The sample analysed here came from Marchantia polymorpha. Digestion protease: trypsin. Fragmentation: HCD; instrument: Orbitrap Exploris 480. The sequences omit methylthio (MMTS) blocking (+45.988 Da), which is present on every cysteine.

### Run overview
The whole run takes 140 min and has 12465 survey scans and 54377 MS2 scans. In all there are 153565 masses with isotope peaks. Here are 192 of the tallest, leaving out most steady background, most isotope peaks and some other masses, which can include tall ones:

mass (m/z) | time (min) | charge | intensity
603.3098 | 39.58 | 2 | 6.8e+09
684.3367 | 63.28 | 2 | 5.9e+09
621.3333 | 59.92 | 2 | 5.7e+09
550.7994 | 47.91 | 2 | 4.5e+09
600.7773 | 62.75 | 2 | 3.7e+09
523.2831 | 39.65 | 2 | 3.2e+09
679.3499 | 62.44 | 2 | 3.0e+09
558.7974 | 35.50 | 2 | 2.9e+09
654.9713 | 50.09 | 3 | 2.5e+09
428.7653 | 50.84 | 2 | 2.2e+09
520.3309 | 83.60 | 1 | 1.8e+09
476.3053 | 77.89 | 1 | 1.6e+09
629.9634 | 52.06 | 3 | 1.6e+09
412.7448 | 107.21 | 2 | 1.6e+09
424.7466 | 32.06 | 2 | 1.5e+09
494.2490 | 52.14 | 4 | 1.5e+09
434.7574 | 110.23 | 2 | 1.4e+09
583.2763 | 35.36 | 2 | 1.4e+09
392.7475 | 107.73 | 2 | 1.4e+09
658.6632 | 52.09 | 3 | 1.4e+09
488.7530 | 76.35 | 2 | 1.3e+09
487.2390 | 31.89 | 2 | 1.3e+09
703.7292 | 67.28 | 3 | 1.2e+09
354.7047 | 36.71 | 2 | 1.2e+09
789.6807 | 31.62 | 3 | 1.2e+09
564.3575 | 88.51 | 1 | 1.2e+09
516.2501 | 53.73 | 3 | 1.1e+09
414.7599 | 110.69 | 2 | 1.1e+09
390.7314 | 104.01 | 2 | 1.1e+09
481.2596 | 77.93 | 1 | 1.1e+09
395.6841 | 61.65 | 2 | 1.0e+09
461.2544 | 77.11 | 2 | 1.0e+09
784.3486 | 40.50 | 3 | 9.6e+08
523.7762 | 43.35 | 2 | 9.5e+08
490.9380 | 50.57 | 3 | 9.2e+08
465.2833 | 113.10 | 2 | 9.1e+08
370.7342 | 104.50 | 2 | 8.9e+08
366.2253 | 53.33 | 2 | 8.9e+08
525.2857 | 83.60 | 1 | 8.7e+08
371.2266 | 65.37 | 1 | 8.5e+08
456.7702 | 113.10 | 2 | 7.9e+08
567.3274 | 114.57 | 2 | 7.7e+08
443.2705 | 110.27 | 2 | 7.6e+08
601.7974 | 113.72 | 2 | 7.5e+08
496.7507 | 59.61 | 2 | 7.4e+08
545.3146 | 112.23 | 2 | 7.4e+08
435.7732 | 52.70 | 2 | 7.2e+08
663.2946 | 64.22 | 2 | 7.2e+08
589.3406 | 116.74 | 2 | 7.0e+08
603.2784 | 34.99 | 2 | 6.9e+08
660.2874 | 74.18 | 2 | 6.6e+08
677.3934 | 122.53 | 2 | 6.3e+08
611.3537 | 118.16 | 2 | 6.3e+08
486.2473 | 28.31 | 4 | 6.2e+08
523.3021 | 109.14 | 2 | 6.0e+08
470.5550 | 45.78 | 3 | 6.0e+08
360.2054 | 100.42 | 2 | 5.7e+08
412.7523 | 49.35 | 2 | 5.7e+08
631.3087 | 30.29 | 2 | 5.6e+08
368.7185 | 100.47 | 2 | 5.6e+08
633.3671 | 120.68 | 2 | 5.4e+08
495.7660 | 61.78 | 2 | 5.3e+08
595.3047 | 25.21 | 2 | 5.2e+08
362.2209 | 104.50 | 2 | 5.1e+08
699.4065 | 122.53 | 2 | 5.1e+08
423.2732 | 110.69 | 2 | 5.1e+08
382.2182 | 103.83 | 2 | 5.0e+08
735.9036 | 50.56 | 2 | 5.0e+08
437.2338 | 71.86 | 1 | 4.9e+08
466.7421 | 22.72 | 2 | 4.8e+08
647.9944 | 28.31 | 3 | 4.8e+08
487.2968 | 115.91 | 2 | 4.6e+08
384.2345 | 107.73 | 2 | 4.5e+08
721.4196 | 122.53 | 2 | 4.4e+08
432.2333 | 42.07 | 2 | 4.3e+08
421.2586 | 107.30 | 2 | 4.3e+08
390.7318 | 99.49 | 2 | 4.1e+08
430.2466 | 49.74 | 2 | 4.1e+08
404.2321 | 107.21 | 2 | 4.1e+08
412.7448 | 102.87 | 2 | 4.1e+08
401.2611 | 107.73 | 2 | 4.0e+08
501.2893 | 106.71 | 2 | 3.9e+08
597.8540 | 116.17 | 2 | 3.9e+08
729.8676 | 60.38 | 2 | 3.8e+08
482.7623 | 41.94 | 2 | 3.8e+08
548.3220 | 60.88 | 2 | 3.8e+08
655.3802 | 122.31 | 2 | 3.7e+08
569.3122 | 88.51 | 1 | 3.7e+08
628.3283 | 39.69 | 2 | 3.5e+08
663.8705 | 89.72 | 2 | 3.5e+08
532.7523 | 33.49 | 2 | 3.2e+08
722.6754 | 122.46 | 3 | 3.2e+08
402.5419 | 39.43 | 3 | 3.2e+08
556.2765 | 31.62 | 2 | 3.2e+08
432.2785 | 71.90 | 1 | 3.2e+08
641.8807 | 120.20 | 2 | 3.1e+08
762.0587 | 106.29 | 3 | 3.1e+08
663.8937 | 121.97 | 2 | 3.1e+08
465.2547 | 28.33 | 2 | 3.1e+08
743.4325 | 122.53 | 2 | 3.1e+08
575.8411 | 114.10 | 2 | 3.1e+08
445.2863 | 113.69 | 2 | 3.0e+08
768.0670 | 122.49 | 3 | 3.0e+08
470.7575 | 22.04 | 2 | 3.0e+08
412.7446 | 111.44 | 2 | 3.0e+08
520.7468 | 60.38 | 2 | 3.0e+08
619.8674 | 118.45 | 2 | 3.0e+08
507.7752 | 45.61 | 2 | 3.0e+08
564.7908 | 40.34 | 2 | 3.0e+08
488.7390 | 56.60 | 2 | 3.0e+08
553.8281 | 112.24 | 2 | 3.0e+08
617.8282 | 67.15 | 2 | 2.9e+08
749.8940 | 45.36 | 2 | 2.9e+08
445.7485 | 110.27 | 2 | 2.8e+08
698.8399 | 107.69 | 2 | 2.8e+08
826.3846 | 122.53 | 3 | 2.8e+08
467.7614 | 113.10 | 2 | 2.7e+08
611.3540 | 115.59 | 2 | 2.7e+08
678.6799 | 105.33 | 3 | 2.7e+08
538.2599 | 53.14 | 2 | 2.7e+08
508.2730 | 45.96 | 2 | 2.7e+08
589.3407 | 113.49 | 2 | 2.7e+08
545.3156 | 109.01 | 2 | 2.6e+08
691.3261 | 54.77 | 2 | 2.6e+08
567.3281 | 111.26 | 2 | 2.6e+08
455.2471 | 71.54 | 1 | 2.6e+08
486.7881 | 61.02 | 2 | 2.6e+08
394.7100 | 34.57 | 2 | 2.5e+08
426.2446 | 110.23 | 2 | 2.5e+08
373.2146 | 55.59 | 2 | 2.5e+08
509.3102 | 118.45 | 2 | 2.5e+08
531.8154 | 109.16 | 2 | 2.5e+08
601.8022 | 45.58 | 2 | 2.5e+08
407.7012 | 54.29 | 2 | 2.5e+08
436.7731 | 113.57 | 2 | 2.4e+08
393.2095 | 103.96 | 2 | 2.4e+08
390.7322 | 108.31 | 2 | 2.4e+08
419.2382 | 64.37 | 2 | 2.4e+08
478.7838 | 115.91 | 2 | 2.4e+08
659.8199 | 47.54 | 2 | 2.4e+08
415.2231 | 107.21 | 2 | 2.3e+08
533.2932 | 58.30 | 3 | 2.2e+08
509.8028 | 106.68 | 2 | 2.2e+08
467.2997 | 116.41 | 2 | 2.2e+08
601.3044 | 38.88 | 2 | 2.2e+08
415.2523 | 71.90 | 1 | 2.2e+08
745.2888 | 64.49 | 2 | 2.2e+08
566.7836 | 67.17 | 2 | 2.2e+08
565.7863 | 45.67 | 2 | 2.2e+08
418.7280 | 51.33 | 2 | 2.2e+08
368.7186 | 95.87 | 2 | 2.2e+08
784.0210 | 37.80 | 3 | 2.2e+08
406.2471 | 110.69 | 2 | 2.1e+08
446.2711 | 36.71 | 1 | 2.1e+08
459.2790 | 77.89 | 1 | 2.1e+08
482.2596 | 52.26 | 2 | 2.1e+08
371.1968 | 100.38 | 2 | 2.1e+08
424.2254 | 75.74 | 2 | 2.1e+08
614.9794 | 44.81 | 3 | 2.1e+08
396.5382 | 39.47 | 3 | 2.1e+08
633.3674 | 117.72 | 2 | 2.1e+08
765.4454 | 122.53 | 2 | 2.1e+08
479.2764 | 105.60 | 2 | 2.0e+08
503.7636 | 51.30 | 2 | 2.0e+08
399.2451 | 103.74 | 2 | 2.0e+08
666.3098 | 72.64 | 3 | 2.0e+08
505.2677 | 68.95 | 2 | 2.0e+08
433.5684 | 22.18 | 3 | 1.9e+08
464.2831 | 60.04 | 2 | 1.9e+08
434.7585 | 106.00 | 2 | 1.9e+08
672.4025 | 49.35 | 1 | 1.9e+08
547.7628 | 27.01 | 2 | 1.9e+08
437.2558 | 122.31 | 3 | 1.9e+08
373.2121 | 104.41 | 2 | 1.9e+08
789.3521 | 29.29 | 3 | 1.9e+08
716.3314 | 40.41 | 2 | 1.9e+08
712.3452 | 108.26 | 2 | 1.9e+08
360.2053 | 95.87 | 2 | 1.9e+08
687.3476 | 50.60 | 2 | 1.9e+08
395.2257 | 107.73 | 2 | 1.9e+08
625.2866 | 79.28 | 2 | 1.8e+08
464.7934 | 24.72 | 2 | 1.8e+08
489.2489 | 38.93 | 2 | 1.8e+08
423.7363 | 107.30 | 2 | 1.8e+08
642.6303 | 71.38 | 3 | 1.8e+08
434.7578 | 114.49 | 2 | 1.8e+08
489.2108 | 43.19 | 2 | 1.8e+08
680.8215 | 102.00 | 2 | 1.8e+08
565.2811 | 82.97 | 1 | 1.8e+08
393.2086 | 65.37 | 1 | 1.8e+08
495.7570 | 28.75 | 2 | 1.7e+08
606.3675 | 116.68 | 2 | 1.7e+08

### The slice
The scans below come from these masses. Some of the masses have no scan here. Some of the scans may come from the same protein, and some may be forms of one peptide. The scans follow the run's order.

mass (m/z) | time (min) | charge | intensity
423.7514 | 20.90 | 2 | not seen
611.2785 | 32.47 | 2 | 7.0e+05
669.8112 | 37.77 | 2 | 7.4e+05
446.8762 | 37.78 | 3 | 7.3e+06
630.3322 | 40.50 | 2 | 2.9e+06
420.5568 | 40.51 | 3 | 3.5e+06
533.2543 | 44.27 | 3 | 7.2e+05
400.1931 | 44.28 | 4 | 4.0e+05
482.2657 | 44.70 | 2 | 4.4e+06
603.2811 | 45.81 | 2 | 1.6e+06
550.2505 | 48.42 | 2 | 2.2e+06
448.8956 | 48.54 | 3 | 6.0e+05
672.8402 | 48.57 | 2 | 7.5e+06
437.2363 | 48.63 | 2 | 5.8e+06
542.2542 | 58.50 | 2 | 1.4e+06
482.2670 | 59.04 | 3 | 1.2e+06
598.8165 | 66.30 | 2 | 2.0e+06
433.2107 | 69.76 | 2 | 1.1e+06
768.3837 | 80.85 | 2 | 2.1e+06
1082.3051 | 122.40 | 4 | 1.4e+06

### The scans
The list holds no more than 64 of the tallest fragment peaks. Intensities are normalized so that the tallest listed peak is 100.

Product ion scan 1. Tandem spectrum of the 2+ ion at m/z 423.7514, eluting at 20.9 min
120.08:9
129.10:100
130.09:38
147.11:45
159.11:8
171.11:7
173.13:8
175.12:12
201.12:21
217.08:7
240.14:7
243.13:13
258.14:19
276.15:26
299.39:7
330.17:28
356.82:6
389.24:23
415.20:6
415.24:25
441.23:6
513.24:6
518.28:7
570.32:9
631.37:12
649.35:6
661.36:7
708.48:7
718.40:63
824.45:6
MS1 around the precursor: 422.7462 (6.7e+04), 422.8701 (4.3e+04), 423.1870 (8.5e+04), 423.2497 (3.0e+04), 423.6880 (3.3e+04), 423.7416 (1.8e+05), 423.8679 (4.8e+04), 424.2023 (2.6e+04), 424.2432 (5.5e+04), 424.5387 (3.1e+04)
Identified fragments: 147.11 [y(1)+ +K], 276.15 [y(2)+ +E], 389.24 [y(3)+ +I], 518.28 [y(4)+ +E], 631.37 [y(5)+ +L], 718.40 [y(6)+ +S], 129.10 [y(1)-H2O+], 130.09 [y(1)-NH3+], 258.14 [y(2)-H2O+], 441.23 [b(4)-NH3+], 415.24 [parent-NH3++], 173.13 [int. SL-CO], 201.12 [int. SL], 243.13 [int. LE], 330.17 [int. SLE]
Sequences that fit:
  KSLEIEK (confidence 90%)
Source protein: Uncharacterized protein (AXG93_4751s1330, A0A176VHF4)

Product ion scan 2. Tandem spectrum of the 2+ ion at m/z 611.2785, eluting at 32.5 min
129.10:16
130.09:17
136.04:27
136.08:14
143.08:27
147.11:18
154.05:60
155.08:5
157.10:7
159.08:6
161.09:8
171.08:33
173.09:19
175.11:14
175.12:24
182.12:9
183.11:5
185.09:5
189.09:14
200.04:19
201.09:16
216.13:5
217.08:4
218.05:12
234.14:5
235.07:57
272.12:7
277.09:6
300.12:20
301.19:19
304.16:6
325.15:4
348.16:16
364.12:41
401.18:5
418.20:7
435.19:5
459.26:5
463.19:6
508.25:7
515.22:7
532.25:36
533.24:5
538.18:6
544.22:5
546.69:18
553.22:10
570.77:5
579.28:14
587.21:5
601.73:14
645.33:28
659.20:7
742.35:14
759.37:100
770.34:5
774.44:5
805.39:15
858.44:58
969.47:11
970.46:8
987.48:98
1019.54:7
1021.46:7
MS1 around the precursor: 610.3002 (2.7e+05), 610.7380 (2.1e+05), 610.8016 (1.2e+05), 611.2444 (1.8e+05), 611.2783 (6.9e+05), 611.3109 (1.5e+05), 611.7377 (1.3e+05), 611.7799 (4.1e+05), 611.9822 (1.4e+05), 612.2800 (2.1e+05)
Identified fragments: 175.12 [y(1)+ +R], 304.16 [y(2)+ +E], 418.20 [y(3)+ +N], 532.25 [y(4)+ +N], 645.33 [y(5)+ +I], 759.37 [y(6)+ +N], 858.44 [y(7)+ +V], 987.48 [y(8)+ +E], 235.07 [b(2)+ +SM[Oxidation]], 364.12 [b(3)+ +E], 463.19 [b(4)+ +V], 401.18 [y(3)-NH3+], 515.22 [y(4)-NH3+], 742.35 [y(6)-NH3+], 969.47 [y(8)-H2O+], 970.46 [y(8)-NH3+], 171.08 [b(2)-CH4SO+], 300.12 [b(3)-CH4SO+], 435.19 [a(4)+], 579.28 [parent-CH4SO++], 277.09 [int. M[Oxidation]E]
Sequences that fit:
  SM[Oxidation]EVNINNER (confidence 99%)
Source protein: Uncharacterized protein (AXG93_4751s1330, A0A176VHF4)
Apparently also in the isolation window: TTSSATTISAPGK (2+, m/z 611.32): 147.11 [y(1)+], 301.19 [y(3)+], 459.26 [y(5)+], 774.44 [y(8)+], 1019.54 [y(11)+]

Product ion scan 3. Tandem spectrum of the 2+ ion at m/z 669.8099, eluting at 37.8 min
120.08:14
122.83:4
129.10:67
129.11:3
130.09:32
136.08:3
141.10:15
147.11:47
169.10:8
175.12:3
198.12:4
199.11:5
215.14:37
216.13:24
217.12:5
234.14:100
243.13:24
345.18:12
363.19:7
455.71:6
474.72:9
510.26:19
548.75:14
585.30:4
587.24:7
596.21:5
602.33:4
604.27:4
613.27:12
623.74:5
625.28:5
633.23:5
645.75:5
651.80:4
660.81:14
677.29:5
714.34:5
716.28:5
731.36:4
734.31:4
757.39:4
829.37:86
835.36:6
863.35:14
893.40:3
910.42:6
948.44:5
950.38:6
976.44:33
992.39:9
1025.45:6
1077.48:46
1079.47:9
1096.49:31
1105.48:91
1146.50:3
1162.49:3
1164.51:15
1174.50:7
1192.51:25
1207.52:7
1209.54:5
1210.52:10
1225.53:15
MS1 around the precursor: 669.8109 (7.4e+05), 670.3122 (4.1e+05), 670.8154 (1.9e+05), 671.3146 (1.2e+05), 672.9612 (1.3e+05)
Identified fragments: 147.11 [y(1)+ +K], 234.14 [y(2)+ +S], 363.19 [y(3)+ +E], 510.26 [y(4)+ +F], 625.28 [y(5)+ +D], 910.42 [y(7)+ +RE], 455.71 [y(7)++], 1025.45 [y(8)+ +D], 1096.49 [y(9)+ +A], 548.75 [y(9)++], 1225.53 [y(10)+ +E], 613.27 [y(10)++], 243.13 [b(2)+ +LE], 585.30 [b(5)+ +ADR], 714.34 [b(6)+ +E], 829.37 [b(7)+ +D], 976.44 [b(8)+ +F], 1105.48 [b(9)+ +E], 1192.51 [b(10)+ +S], 129.10 [y(1)-H2O+], 130.09 [y(1)-NH3+], 216.13 [y(2)-H2O+], 217.12 [y(2)-NH3+], 345.18 [y(3)-H2O+], 893.40 [y(7)-NH3+], 1079.47 [y(9)-NH3+], 1207.52 [y(10)-H2O+], 604.27 [y(10)-H2O++], 1174.50 [b(10)-H2O+], 215.14 [a(2)+], 948.44 [a(8)+], 1077.48 [a(9)+], 1164.51 [a(10)+], 660.81 [parent-H2O++], 120.08 [imm F]
Sequences that fit:
  LEADREDFESK (confidence 99%)
Source protein: Uncharacterized protein (AXG93_4751s1330, A0A176VHF4)

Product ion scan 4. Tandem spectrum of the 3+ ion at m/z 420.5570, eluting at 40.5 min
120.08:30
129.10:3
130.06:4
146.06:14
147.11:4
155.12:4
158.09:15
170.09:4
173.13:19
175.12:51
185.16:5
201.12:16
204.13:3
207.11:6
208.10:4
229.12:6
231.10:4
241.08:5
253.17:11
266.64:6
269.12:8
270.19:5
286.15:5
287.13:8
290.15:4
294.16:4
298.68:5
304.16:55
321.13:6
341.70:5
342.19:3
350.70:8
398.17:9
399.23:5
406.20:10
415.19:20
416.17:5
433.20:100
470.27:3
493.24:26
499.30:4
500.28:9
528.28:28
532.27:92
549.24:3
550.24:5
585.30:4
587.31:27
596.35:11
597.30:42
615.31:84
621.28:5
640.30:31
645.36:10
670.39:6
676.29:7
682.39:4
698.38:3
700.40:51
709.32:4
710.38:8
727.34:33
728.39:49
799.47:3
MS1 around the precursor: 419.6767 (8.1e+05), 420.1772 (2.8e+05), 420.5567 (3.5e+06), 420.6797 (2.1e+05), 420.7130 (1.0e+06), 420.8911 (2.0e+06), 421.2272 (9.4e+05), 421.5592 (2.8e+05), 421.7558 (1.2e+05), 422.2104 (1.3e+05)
Identified fragments: 175.12 [y(1)+ +R], 304.16 [y(2)+ +E], 433.20 [y(3)+ +E], 532.27 [y(4)+ +V], 266.64 [y(4)++], 645.36 [y(5)+ +L], 270.19 [b(2)+ +LR], 399.23 [b(3)+ +E], 528.28 [b(4)+ +E], 615.31 [b(5)+ +S], 728.39 [b(6)+ +L], 158.09 [y(1)-NH3+], 286.15 [y(2)-H2O+], 287.13 [y(2)-NH3+], 415.19 [y(3)-H2O+], 416.17 [y(3)-NH3+], 208.10 [y(3)-H2O++], 253.17 [b(2)-NH3+], 597.30 [b(5)-H2O+], 710.38 [b(6)-H2O+], 500.28 [a(4)+], 587.31 [a(5)+], 700.40 [a(6)+], 229.12 [int. VE]
Sequences that fit:
  LREESLVEER (confidence 99%)
Source protein: Uncharacterized protein (AXG93_4751s1330, A0A176VHF4)
Apparently also in the isolation window: LSFSSSGR (2+, m/z 420.71): 201.12 [b(2)+], 406.20 [y(4)+], 493.24 [y(5)+], 640.30 [y(6)+], 727.34 [y(7)+]

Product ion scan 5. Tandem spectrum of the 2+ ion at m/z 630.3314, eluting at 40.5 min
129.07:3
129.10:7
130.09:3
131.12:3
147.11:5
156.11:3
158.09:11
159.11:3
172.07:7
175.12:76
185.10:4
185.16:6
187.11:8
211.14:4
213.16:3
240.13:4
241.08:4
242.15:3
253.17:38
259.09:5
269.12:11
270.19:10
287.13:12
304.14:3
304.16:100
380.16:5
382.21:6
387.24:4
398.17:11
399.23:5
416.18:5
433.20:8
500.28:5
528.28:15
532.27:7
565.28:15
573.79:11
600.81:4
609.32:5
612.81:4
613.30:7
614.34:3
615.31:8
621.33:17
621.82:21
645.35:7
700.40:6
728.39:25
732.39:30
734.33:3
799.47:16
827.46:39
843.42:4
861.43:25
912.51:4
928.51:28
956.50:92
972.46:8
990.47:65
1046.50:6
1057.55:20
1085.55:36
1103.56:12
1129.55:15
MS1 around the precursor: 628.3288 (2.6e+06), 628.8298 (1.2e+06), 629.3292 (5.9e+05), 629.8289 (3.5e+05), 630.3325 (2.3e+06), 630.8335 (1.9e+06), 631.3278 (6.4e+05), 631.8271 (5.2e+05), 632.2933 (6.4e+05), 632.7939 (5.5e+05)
The same neutral mass as scan 4, at another charge and at about the same time. The peaks in common include that scan's b(4)+, b(5)+, b(6)+, y(1)+, y(2)+, y(3)+, y(4)+ and y(5)+.
Identified fragments: 175.12 [y(1)+ +R], 304.16 [y(2)+ +E], 433.20 [y(3)+ +E], 532.27 [y(4)+ +V], 645.35 [y(5)+ +L], 732.39 [y(6)+ +S], 861.43 [y(7)+ +E], 990.47 [y(8)+ +E], 573.79 [y(9)++ +R], 270.19 [b(2)+ +LR], 399.23 [b(3)+ +E], 528.28 [b(4)+ +E], 615.31 [b(5)+ +S], 728.39 [b(6)+ +L], 827.46 [b(7)+ +V], 956.50 [b(8)+ +E], 1085.55 [b(9)+ +E], 158.09 [y(1)-NH3+], 287.13 [y(2)-NH3+], 416.18 [y(3)-NH3+], 843.42 [y(7)-H2O+], 972.46 [y(8)-H2O+], 1129.55 [y(9)-NH3+], 565.28 [y(9)-NH3++], 253.17 [b(2)-NH3+], 382.21 [b(3)-NH3+], 500.28 [a(4)+], 700.40 [a(6)+], 799.47 [a(7)+], 928.51 [a(8)+], 1057.55 [a(9)+], 621.33 [parent-H2O++], 621.82 [parent-NH3++], 185.16 [int. LV-CO], 213.16 [int. LV], 241.08 [int. EE-H2O], 259.09 [int. EE]
Sequences that fit:
  LREESLVEER (confidence 99%)
Source protein: Uncharacterized protein (AXG93_4751s1330, A0A176VHF4)

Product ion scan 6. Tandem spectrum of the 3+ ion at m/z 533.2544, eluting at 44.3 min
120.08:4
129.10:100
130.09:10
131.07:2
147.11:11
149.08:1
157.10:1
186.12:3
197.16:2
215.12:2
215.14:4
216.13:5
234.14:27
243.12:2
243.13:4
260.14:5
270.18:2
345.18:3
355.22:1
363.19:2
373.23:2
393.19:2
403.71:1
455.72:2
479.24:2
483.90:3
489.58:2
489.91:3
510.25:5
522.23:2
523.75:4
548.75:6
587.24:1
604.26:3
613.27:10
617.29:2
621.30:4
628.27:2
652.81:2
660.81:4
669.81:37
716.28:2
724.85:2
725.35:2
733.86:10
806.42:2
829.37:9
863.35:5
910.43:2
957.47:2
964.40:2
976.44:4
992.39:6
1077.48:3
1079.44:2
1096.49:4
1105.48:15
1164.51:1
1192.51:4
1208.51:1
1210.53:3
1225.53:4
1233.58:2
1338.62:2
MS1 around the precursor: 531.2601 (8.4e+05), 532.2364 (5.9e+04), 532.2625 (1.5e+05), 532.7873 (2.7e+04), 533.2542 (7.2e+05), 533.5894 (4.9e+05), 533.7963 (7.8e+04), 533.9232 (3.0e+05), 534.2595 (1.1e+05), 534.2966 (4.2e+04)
Against scan 3, the neutral mass is about 259.14 Da heavier. Recurring here: scan 3's y(3)+, y(4)+, y(7)+, y(7)++, y(9)+, y(9)++, y(10)+ and y(10)++.
Identified fragments: 147.11 [y(1)+ +K], 234.14 [y(2)+ +S], 363.19 [y(3)+ +E], 510.25 [y(4)+ +F], 910.43 [y(7)+ +RED], 455.72 [y(7)++], 1096.49 [y(9)+ +AD], 548.75 [y(9)++], 1225.53 [y(10)+ +E], 613.27 [y(10)++], 1338.62 [y(11)+ +L], 669.81 [y(11)++], 733.86 [y(12)++ +K], 489.58 [y(12)+++], 260.14 [b(2)+ +MK], 373.23 [b(3)+ +L], 129.10 [y(1)-H2O+], 130.09 [y(1)-NH3+], 216.13 [y(2)-H2O+], 345.18 [y(3)-H2O+], 1208.51 [y(10)-NH3+], 604.26 [y(10)-H2O++], 660.81 [y(11)-H2O++], 724.85 [y(12)-H2O++], 243.12 [b(2)-NH3+], 355.22 [b(3)-H2O+], 215.14 [int. LE-CO], 243.13 [int. LE], 120.08 [imm F], 489.91 [y(12)+++ isotope], 725.35 [y(12)-H2O++ isotope]
Sequences that fit:
  MKLEADREDFESK (confidence 99%)
Source protein: Uncharacterized protein (AXG93_4751s1330, A0A176VHF4)

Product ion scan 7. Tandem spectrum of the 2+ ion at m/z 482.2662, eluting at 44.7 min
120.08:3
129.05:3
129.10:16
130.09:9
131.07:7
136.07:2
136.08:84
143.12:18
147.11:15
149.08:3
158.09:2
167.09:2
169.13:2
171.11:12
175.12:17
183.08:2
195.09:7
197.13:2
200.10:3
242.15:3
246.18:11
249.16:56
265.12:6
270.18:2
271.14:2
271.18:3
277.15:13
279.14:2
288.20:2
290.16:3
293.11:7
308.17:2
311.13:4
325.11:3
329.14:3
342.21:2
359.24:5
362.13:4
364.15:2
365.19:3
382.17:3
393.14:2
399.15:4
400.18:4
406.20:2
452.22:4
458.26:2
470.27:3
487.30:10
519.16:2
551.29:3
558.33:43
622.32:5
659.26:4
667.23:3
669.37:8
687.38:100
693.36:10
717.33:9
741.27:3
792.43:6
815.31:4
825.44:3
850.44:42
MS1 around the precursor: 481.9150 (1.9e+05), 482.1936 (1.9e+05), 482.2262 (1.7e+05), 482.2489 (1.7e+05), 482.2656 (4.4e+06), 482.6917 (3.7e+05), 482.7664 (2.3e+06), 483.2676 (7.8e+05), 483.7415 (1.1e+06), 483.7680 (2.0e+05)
Identified fragments: 175.12 [y(1)+ +R], 288.20 [y(2)+ +I], 359.24 [y(3)+ +A], 487.30 [y(4)+ +Q], 558.33 [y(5)+ +A], 687.38 [y(6)+ +E], 850.44 [y(7)+ +Y], 277.15 [b(2)+ +LY], 406.20 [b(3)+ +E], 158.09 [y(1)-NH3+], 271.18 [y(2)-NH3+], 342.21 [y(3)-NH3+], 470.27 [y(4)-NH3+], 669.37 [y(6)-H2O+], 249.16 [a(2)+], 200.10 [int. AQ], 265.12 [int. YE-CO], 271.14 [int. AQA], 293.11 [int. YE], 311.13 [int. EAQ-H2O], 329.14 [int. EAQ], 364.15 [int. YEA], 400.18 [int. EAQA], 136.08 [imm Y]
Sequences that fit:
  LYEAQAIR (confidence 99%)
Source protein: Uncharacterized protein (AXG93_4751s1330, A0A176VHF4)
Apparently also in the isolation window: AVVAAVSSMK (2+, m/z 481.77): 147.11 [y(1)+], 171.11 [b(2)+], 270.18 [b(3)+], 365.19 [y(3)+], 452.22 [y(4)+], 551.29 [y(5)+], 622.32 [y(6)+], 693.36 [y(7)+], 792.43 [y(8)+]

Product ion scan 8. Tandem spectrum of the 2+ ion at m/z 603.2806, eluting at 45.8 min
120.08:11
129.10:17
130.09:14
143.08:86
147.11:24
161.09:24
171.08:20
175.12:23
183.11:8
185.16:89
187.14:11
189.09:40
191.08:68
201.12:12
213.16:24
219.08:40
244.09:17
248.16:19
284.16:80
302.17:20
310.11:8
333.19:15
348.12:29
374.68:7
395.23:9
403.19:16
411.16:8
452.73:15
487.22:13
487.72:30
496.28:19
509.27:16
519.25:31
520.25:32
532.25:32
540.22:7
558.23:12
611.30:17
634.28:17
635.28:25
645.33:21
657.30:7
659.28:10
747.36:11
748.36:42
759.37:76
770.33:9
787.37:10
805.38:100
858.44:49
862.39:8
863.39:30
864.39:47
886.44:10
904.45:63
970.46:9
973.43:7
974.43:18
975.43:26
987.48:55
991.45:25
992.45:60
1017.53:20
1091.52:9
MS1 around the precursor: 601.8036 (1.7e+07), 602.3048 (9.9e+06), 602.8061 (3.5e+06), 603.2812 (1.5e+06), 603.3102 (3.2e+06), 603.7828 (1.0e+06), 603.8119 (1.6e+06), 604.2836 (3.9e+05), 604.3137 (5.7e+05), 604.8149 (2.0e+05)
Against scan 2, this peptide measures about 16.00 Da lighter. Shared peaks include that scan's y(1)+, y(4)+, y(5)+, y(6)+, y(7)+ and y(8)+. Shifted by that mass: that scan's b(2)+ to 219.08, b(3)+ to 348.12.
Identified fragments: 175.12 [y(1)+ +R], 532.25 [y(4)+ +NNE], 645.33 [y(5)+ +I], 759.37 [y(6)+ +N], 858.44 [y(7)+ +V], 987.48 [y(8)+ +E], 219.08 [b(2)+ +SM], 348.12 [b(3)+ +E], 970.46 [y(8)-NH3+], 191.08 [a(2)+]
Sequences that fit:
  SMEVNINNER (confidence 99%)
Source protein: Uncharacterized protein (AXG93_4751s1330, A0A176VHF4)
Apparently also in the isolation window: STLVGHDTFTK (2+, m/z 603.31): 147.11 [y(1)+], 189.09 [b(2)+], 248.16 [y(2)+], 302.17 [b(3)+], 395.23 [y(3)+], 496.28 [y(4)+], 611.30 [y(5)+], 748.36 [y(6)+], 805.38 [y(7)+], 904.45 [y(8)+], 1017.53 [y(9)+]

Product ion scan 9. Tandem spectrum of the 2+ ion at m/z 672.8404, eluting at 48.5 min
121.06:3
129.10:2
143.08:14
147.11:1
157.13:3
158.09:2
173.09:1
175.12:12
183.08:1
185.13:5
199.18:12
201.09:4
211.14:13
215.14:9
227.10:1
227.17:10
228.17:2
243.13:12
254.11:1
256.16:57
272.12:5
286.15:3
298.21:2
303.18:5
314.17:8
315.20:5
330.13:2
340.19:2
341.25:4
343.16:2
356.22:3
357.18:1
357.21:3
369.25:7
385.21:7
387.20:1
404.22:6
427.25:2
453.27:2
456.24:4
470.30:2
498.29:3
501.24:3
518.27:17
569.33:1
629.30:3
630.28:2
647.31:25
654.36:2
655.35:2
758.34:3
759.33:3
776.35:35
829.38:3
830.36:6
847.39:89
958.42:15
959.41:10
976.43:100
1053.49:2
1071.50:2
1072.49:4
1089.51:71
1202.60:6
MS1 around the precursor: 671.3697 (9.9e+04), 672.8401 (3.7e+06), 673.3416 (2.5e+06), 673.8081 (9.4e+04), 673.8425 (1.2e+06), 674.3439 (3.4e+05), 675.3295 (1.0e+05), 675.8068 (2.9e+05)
Identified fragments: 175.12 [y(1)+ +R], 303.18 [y(2)+ +Q], 404.22 [y(3)+ +T], 518.27 [y(4)+ +N], 647.31 [y(5)+ +E], 776.35 [y(6)+ +E], 847.39 [y(7)+ +A], 976.43 [y(8)+ +E], 1089.51 [y(9)+ +L], 1202.60 [y(10)+ +I], 143.08 [b(2)+ +AA], 256.16 [b(3)+ +I], 369.25 [b(4)+ +L], 498.29 [b(5)+ +E], 569.33 [b(6)+ +A], 158.09 [y(1)-NH3+], 286.15 [y(2)-NH3+], 387.20 [y(3)-NH3+], 501.24 [y(4)-NH3+], 629.30 [y(5)-H2O+], 630.28 [y(5)-NH3+], 758.34 [y(6)-H2O+], 759.33 [y(6)-NH3+], 829.38 [y(7)-H2O+], 830.36 [y(7)-NH3+], 958.42 [y(8)-H2O+], 959.41 [y(8)-NH3+], 1071.50 [y(9)-H2O+], 1072.49 [y(9)-NH3+], 228.17 [a(3)+], 341.25 [a(4)+], 470.30 [a(5)+], 157.13 [int. AI-CO], 173.09 [int. EA-CO], 183.08 [int. EA-H2O], 185.13 [int. AI], 199.18 [int. IL-CO], 201.09 [int. EA], 215.14 [int. LE-CO], 227.17 [int. IL], 243.13 [int. LE], 298.21 [int. AIL], 314.17 [int. LEA], 330.13 [int. EAE], 356.22 [int. ILE], 427.25 [int. AILE]
Sequences that fit:
  AAILEAEENTQR (confidence 99%)
Source protein: Uncharacterized protein (AXG93_4751s1330, A0A176VHF4)

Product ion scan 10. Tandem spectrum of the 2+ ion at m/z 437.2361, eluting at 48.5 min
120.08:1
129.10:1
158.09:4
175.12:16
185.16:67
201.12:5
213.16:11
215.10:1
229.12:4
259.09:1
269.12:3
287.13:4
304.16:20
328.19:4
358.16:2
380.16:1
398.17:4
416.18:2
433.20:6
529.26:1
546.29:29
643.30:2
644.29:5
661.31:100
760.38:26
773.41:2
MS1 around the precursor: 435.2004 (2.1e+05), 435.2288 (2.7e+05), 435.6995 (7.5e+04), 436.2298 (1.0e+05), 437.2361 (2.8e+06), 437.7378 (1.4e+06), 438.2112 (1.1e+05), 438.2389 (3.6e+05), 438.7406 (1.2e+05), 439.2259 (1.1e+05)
Identified fragments: 175.12 [y(1)+ +R], 304.16 [y(2)+ +E], 433.20 [y(3)+ +E], 546.29 [y(4)+ +L], 661.31 [y(5)+ +D], 760.38 [y(6)+ +V], 213.16 [b(2)+ +LV], 328.19 [b(3)+ +D], 158.09 [y(1)-NH3+], 287.13 [y(2)-NH3+], 416.18 [y(3)-NH3+], 529.26 [y(4)-NH3+], 643.30 [y(5)-H2O+], 644.29 [y(5)-NH3+], 185.16 [a(2)+], 201.12 [int. DL-CO], 215.10 [int. VD], 229.12 [int. DL], 259.09 [int. EE], 358.16 [int. DLE]
Sequences that fit:
  LVDLEER (confidence 99%)
Source protein: Uncharacterized protein (AXG93_4751s1330, A0A176VHF4)

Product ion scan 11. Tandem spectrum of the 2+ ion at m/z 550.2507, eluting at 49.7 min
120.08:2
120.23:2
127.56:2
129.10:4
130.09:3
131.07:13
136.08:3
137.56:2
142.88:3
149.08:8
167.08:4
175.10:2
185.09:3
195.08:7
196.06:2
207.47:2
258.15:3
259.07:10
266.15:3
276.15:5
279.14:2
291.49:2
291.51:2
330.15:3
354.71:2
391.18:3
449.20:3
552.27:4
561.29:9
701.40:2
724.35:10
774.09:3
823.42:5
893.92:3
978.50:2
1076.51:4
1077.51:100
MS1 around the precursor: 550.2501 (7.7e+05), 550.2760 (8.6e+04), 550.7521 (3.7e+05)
Identified fragments: 276.15 [y(2)+ +EK], 391.18 [y(3)+ +D], 561.29 [y(5)+ +GI], 724.35 [y(6)+ +Y], 823.42 [y(7)+ +V], 129.10 [y(1)-H2O+], 130.09 [y(1)-NH3+], 258.15 [y(2)-H2O+], 259.07 [b(2)-H2O+], 449.20 [int. YGID], 136.08 [imm Y]
Sequences that fit:
  EM[Oxidation]VYGIDEK (confidence 99%)
Source protein: Uncharacterized protein (AXG93_4751s1330, A0A176VHF4)

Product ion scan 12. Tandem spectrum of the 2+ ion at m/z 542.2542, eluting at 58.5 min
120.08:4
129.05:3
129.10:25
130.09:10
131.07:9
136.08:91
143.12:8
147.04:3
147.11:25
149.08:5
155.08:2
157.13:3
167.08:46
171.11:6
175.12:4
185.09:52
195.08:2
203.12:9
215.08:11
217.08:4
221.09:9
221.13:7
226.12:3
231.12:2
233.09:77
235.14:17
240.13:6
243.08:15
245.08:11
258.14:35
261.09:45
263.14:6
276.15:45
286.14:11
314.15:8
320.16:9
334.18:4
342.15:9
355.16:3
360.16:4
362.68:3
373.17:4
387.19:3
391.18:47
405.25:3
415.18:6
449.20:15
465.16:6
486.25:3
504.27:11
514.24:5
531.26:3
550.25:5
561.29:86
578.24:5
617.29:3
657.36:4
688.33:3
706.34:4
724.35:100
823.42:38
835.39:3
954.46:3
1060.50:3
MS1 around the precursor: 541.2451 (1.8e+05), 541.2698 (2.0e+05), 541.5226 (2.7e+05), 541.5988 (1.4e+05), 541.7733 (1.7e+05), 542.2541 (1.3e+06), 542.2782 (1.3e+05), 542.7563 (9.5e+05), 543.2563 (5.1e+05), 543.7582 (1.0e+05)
Compared with scan 11, this peptide measures about 15.99 Da lighter. Recurring here: scan 11's y(2)+, y(3)+, y(5)+, y(6)+ and y(7)+.
Identified fragments: 147.11 [y(1)+ +K], 276.15 [y(2)+ +E], 391.18 [y(3)+ +D], 504.27 [y(4)+ +I], 561.29 [y(5)+ +G], 724.35 [y(6)+ +Y], 362.68 [y(6)++], 823.42 [y(7)+ +V], 954.46 [y(8)+ +M], 261.09 [b(2)+ +EM], 360.16 [b(3)+ +V], 129.10 [y(1)-H2O+], 130.09 [y(1)-NH3+], 258.14 [y(2)-H2O+], 373.17 [y(3)-H2O+], 706.34 [y(6)-H2O+], 243.08 [b(2)-H2O+], 342.15 [b(3)-H2O+], 233.09 [a(2)+], 143.12 [int. GI-CO], 171.11 [int. GI], 203.12 [int. MV-CO], 217.08 [int. DE-CO], 221.09 [int. YG], 231.12 [int. MV], 235.14 [int. VY-CO], 245.08 [int. DE], 263.14 [int. VY], 286.14 [int. GID], 320.16 [int. VYG], 334.18 [int. YGI], 415.18 [int. GIDE], 449.20 [int. YGID], 136.08 [imm Y]
Sequences that fit:
  EMVYGIDEK (confidence 99%)
Source protein: Uncharacterized protein (AXG93_4751s1330, A0A176VHF4)

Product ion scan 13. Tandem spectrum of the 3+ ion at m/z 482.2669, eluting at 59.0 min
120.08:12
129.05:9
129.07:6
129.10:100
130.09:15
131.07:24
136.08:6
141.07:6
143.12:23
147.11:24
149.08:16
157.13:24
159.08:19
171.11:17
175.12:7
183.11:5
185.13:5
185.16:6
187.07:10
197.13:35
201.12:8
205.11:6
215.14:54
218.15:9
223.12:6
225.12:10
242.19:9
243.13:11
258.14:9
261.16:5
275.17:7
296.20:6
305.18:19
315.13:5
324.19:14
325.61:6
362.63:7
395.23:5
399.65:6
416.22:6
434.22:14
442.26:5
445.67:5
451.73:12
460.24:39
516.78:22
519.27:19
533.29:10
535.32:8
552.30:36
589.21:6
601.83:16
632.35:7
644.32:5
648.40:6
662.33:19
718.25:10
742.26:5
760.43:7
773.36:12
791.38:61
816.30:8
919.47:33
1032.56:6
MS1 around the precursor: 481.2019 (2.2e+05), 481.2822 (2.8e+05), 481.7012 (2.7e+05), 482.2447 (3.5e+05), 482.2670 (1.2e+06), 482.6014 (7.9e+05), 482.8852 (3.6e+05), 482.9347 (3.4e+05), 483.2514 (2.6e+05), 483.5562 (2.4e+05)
Identified fragments: 147.11 [y(1)+ +K], 218.15 [y(2)+ +A], 305.18 [y(3)+ +S], 434.22 [y(4)+ +E], 533.29 [y(5)+ +V], 662.33 [y(6)+ +E], 791.38 [y(7)+ +E], 919.47 [y(8)+ +K], 460.24 [y(8)++], 1032.56 [y(9)+ +L], 516.78 [y(9)++], 552.30 [y(10)++ +A], 601.83 [y(11)++ +V], 243.13 [b(2)+ +EL], 129.10 [y(1)-H2O+], 130.09 [y(1)-NH3+], 201.12 [y(2)-NH3+], 416.22 [y(4)-H2O+], 258.14 [y(5)-H2O++], 644.32 [y(6)-H2O+], 773.36 [y(7)-H2O+], 451.73 [y(8)-NH3++], 225.12 [b(2)-H2O+], 324.19 [b(3)-H2O+], 395.23 [b(4)-H2O+], 215.14 [a(2)+], 141.07 [int. SA-H2O], 143.12 [int. VA-CO], 157.13 [int. AL-CO], 159.08 [int. SA], 171.11 [int. VA], 185.13 [int. AL], 242.19 [int. LK], 442.26 [int. ALKE]
Sequences that fit:
  ELVALKEEVESAK (confidence 99%)
Source protein: Uncharacterized protein (AXG93_4751s1330, A0A176VHF4)

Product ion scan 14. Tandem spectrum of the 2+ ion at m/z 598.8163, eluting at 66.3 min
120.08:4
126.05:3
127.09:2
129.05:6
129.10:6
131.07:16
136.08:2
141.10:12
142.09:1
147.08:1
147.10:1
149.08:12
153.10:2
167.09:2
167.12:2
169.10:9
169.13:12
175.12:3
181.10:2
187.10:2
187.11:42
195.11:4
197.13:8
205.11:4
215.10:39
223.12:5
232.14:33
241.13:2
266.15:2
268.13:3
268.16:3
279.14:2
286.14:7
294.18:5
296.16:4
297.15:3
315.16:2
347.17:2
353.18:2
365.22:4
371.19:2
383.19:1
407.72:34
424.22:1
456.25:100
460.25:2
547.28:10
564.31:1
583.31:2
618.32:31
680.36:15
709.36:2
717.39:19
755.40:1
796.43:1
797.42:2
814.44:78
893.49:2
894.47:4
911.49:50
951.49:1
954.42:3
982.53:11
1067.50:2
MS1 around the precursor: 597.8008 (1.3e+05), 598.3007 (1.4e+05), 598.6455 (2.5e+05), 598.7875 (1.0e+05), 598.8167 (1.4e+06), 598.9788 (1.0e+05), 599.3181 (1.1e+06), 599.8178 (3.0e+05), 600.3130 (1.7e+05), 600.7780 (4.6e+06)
Identified fragments: 175.12 [y(1)+ +R], 232.14 [y(2)+ +G], 347.17 [y(3)+ +D], 460.25 [y(4)+ +L], 547.28 [y(5)+ +S], 618.32 [y(6)+ +A], 717.39 [y(7)+ +V], 814.44 [y(8)+ +P], 407.72 [y(8)++], 911.49 [y(9)+ +P], 456.25 [y(9)++], 982.53 [y(10)+ +A], 215.10 [b(2)+ +DV], 286.14 [b(3)+ +A], 383.19 [b(4)+ +P], 796.43 [y(8)-H2O+], 797.42 [y(8)-NH3+], 893.49 [y(9)-H2O+], 894.47 [y(9)-NH3+], 268.13 [b(3)-H2O+], 187.11 [a(2)+], 141.10 [int. AP-CO], 167.12 [int. PP-CO], 169.10 [int. AP], 169.13 [int. PV-CO], 195.11 [int. PP], 197.13 [int. PV], 266.15 [int. APP], 268.16 [int. VAP], 294.18 [int. PPV], 365.22 [int. VAPP], 583.31 [int. PVASLD]
Sequences that fit:
  DVAPPVASLDGR (confidence 99%)
Source protein: Uncharacterized protein (AXG93_4751s1330, A0A176VHF4)

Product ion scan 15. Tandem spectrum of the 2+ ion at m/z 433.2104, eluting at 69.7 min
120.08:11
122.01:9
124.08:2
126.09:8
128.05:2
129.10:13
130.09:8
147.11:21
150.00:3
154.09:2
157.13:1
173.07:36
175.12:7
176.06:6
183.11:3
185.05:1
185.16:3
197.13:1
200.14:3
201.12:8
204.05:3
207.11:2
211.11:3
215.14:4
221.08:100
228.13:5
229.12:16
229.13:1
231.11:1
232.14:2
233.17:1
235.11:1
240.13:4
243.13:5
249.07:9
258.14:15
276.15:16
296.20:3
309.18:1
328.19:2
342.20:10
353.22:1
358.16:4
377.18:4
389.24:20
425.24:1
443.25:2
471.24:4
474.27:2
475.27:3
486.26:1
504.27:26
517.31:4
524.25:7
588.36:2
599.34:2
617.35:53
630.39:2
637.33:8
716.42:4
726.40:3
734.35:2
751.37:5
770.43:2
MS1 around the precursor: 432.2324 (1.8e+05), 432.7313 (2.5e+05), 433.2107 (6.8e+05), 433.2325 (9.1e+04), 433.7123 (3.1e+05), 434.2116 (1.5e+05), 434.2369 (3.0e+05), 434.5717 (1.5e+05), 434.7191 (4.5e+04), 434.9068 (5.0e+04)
Identified fragments: 147.11 [y(1)+ +K], 276.15 [y(2)+ +E], 389.24 [y(3)+ +L], 504.27 [y(4)+ +D], 617.35 [y(5)+ +I], 309.18 [y(5)++], 716.42 [y(6)+ +V], 249.07 [b(2)+ +CV], 129.10 [y(1)-H2O+], 130.09 [y(1)-NH3+], 258.14 [y(2)-H2O+], 486.26 [y(4)-H2O+], 599.34 [y(5)-H2O+], 122.01 [a(1)+], 221.08 [a(2)+], 201.12 [int. ID-CO], 215.14 [int. LE-CO], 229.12 [int. ID], 243.13 [int. LE], 328.19 [int. VID], 342.20 [int. IDL], 358.16 [int. DLE], 471.24 [int. IDLE]
Sequences that fit:
  CVIDLEK (confidence 99%)
Source protein: Uncharacterized protein (AXG93_4751s1330, A0A176VHF4)

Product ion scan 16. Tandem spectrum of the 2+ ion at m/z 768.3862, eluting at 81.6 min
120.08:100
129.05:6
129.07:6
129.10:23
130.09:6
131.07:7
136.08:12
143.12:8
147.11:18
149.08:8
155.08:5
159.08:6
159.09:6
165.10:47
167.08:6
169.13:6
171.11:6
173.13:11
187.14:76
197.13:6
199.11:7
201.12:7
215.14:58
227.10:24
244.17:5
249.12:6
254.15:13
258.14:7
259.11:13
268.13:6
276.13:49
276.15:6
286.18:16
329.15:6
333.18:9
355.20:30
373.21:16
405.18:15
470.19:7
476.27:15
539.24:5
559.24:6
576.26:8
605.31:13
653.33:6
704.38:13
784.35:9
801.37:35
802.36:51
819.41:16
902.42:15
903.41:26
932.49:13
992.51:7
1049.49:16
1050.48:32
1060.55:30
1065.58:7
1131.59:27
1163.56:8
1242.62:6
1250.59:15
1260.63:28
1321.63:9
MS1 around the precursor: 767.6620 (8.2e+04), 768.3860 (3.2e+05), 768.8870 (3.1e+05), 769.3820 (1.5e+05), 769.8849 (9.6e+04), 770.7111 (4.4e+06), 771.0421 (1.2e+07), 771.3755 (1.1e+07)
Identified fragments: 147.11 [y(1)+ +K], 276.15 [y(2)+ +E], 476.27 [y(4)+ +SL], 605.31 [y(5)+ +E], 704.38 [y(6)+ +V], 819.41 [y(7)+ +D], 932.49 [y(8)+ +L], 1060.55 [y(10)+ +GA], 1131.59 [y(11)+ +A], 276.13 [b(2)+ +FQ], 405.18 [b(3)+ +E], 129.10 [y(1)-H2O+], 130.09 [y(1)-NH3+], 258.14 [y(2)-H2O+], 259.11 [b(2)-NH3+], 329.15 [int. QEA], 120.08 [imm F]
Sequences that fit:
  FQEAGALDVESLEK (confidence 90%)
Source protein: Uncharacterized protein (AXG93_4751s1330, A0A176VHF4)

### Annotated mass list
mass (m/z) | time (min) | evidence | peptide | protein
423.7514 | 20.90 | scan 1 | KSLEIEK | Uncharacterized protein (A0A176VHF4)
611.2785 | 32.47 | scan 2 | SM[Oxidation]EVNINNER | Uncharacterized protein (A0A176VHF4)
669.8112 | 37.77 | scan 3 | LEADREDFESK | Uncharacterized protein (A0A176VHF4)
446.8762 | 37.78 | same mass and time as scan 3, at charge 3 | LEADREDFESK | Uncharacterized protein (A0A176VHF4)
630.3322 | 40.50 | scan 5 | LREESLVEER | Uncharacterized protein (A0A176VHF4)
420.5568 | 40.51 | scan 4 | LREESLVEER | Uncharacterized protein (A0A176VHF4)
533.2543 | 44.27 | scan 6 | MKLEADREDFESK | Uncharacterized protein (A0A176VHF4)
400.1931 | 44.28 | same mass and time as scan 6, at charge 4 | MKLEADREDFESK | Uncharacterized protein (A0A176VHF4)
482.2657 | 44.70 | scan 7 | LYEAQAIR | Uncharacterized protein (A0A176VHF4)
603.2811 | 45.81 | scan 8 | SMEVNINNER | Uncharacterized protein (A0A176VHF4)
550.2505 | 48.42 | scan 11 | EM[Oxidation]VYGIDEK | Uncharacterized protein (A0A176VHF4)
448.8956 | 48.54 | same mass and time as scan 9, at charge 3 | AAILEAEENTQR | Uncharacterized protein (A0A176VHF4)
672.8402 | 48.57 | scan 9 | AAILEAEENTQR | Uncharacterized protein (A0A176VHF4)
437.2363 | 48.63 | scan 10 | LVDLEER | Uncharacterized protein (A0A176VHF4)
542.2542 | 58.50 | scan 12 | EMVYGIDEK | Uncharacterized protein (A0A176VHF4)
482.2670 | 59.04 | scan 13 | ELVALKEEVESAK | Uncharacterized protein (A0A176VHF4)
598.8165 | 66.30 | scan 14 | DVAPPVASLDGR | Uncharacterized protein (A0A176VHF4)
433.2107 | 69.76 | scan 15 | CVIDLEK | Uncharacterized protein (A0A176VHF4)
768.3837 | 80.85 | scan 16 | FQEAGALDVESLEK | Uncharacterized protein (A0A176VHF4)
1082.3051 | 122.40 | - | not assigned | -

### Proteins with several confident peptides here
- Scans 1, 2, 3, 4, 5, 6, 7, 8, 9, 10, 11, 12, 13, 14, 15 and 16: 13 peptides of Uncharacterized protein (AXG93_4751s1330, A0A176VHF4). These scans cover residues 64-75, 90-103, 146-157, 178-184, 186-192, 217-225, 233-240, 391-397, 403-412, 424-433, 449-461 and 469-481 of its 1469 residues.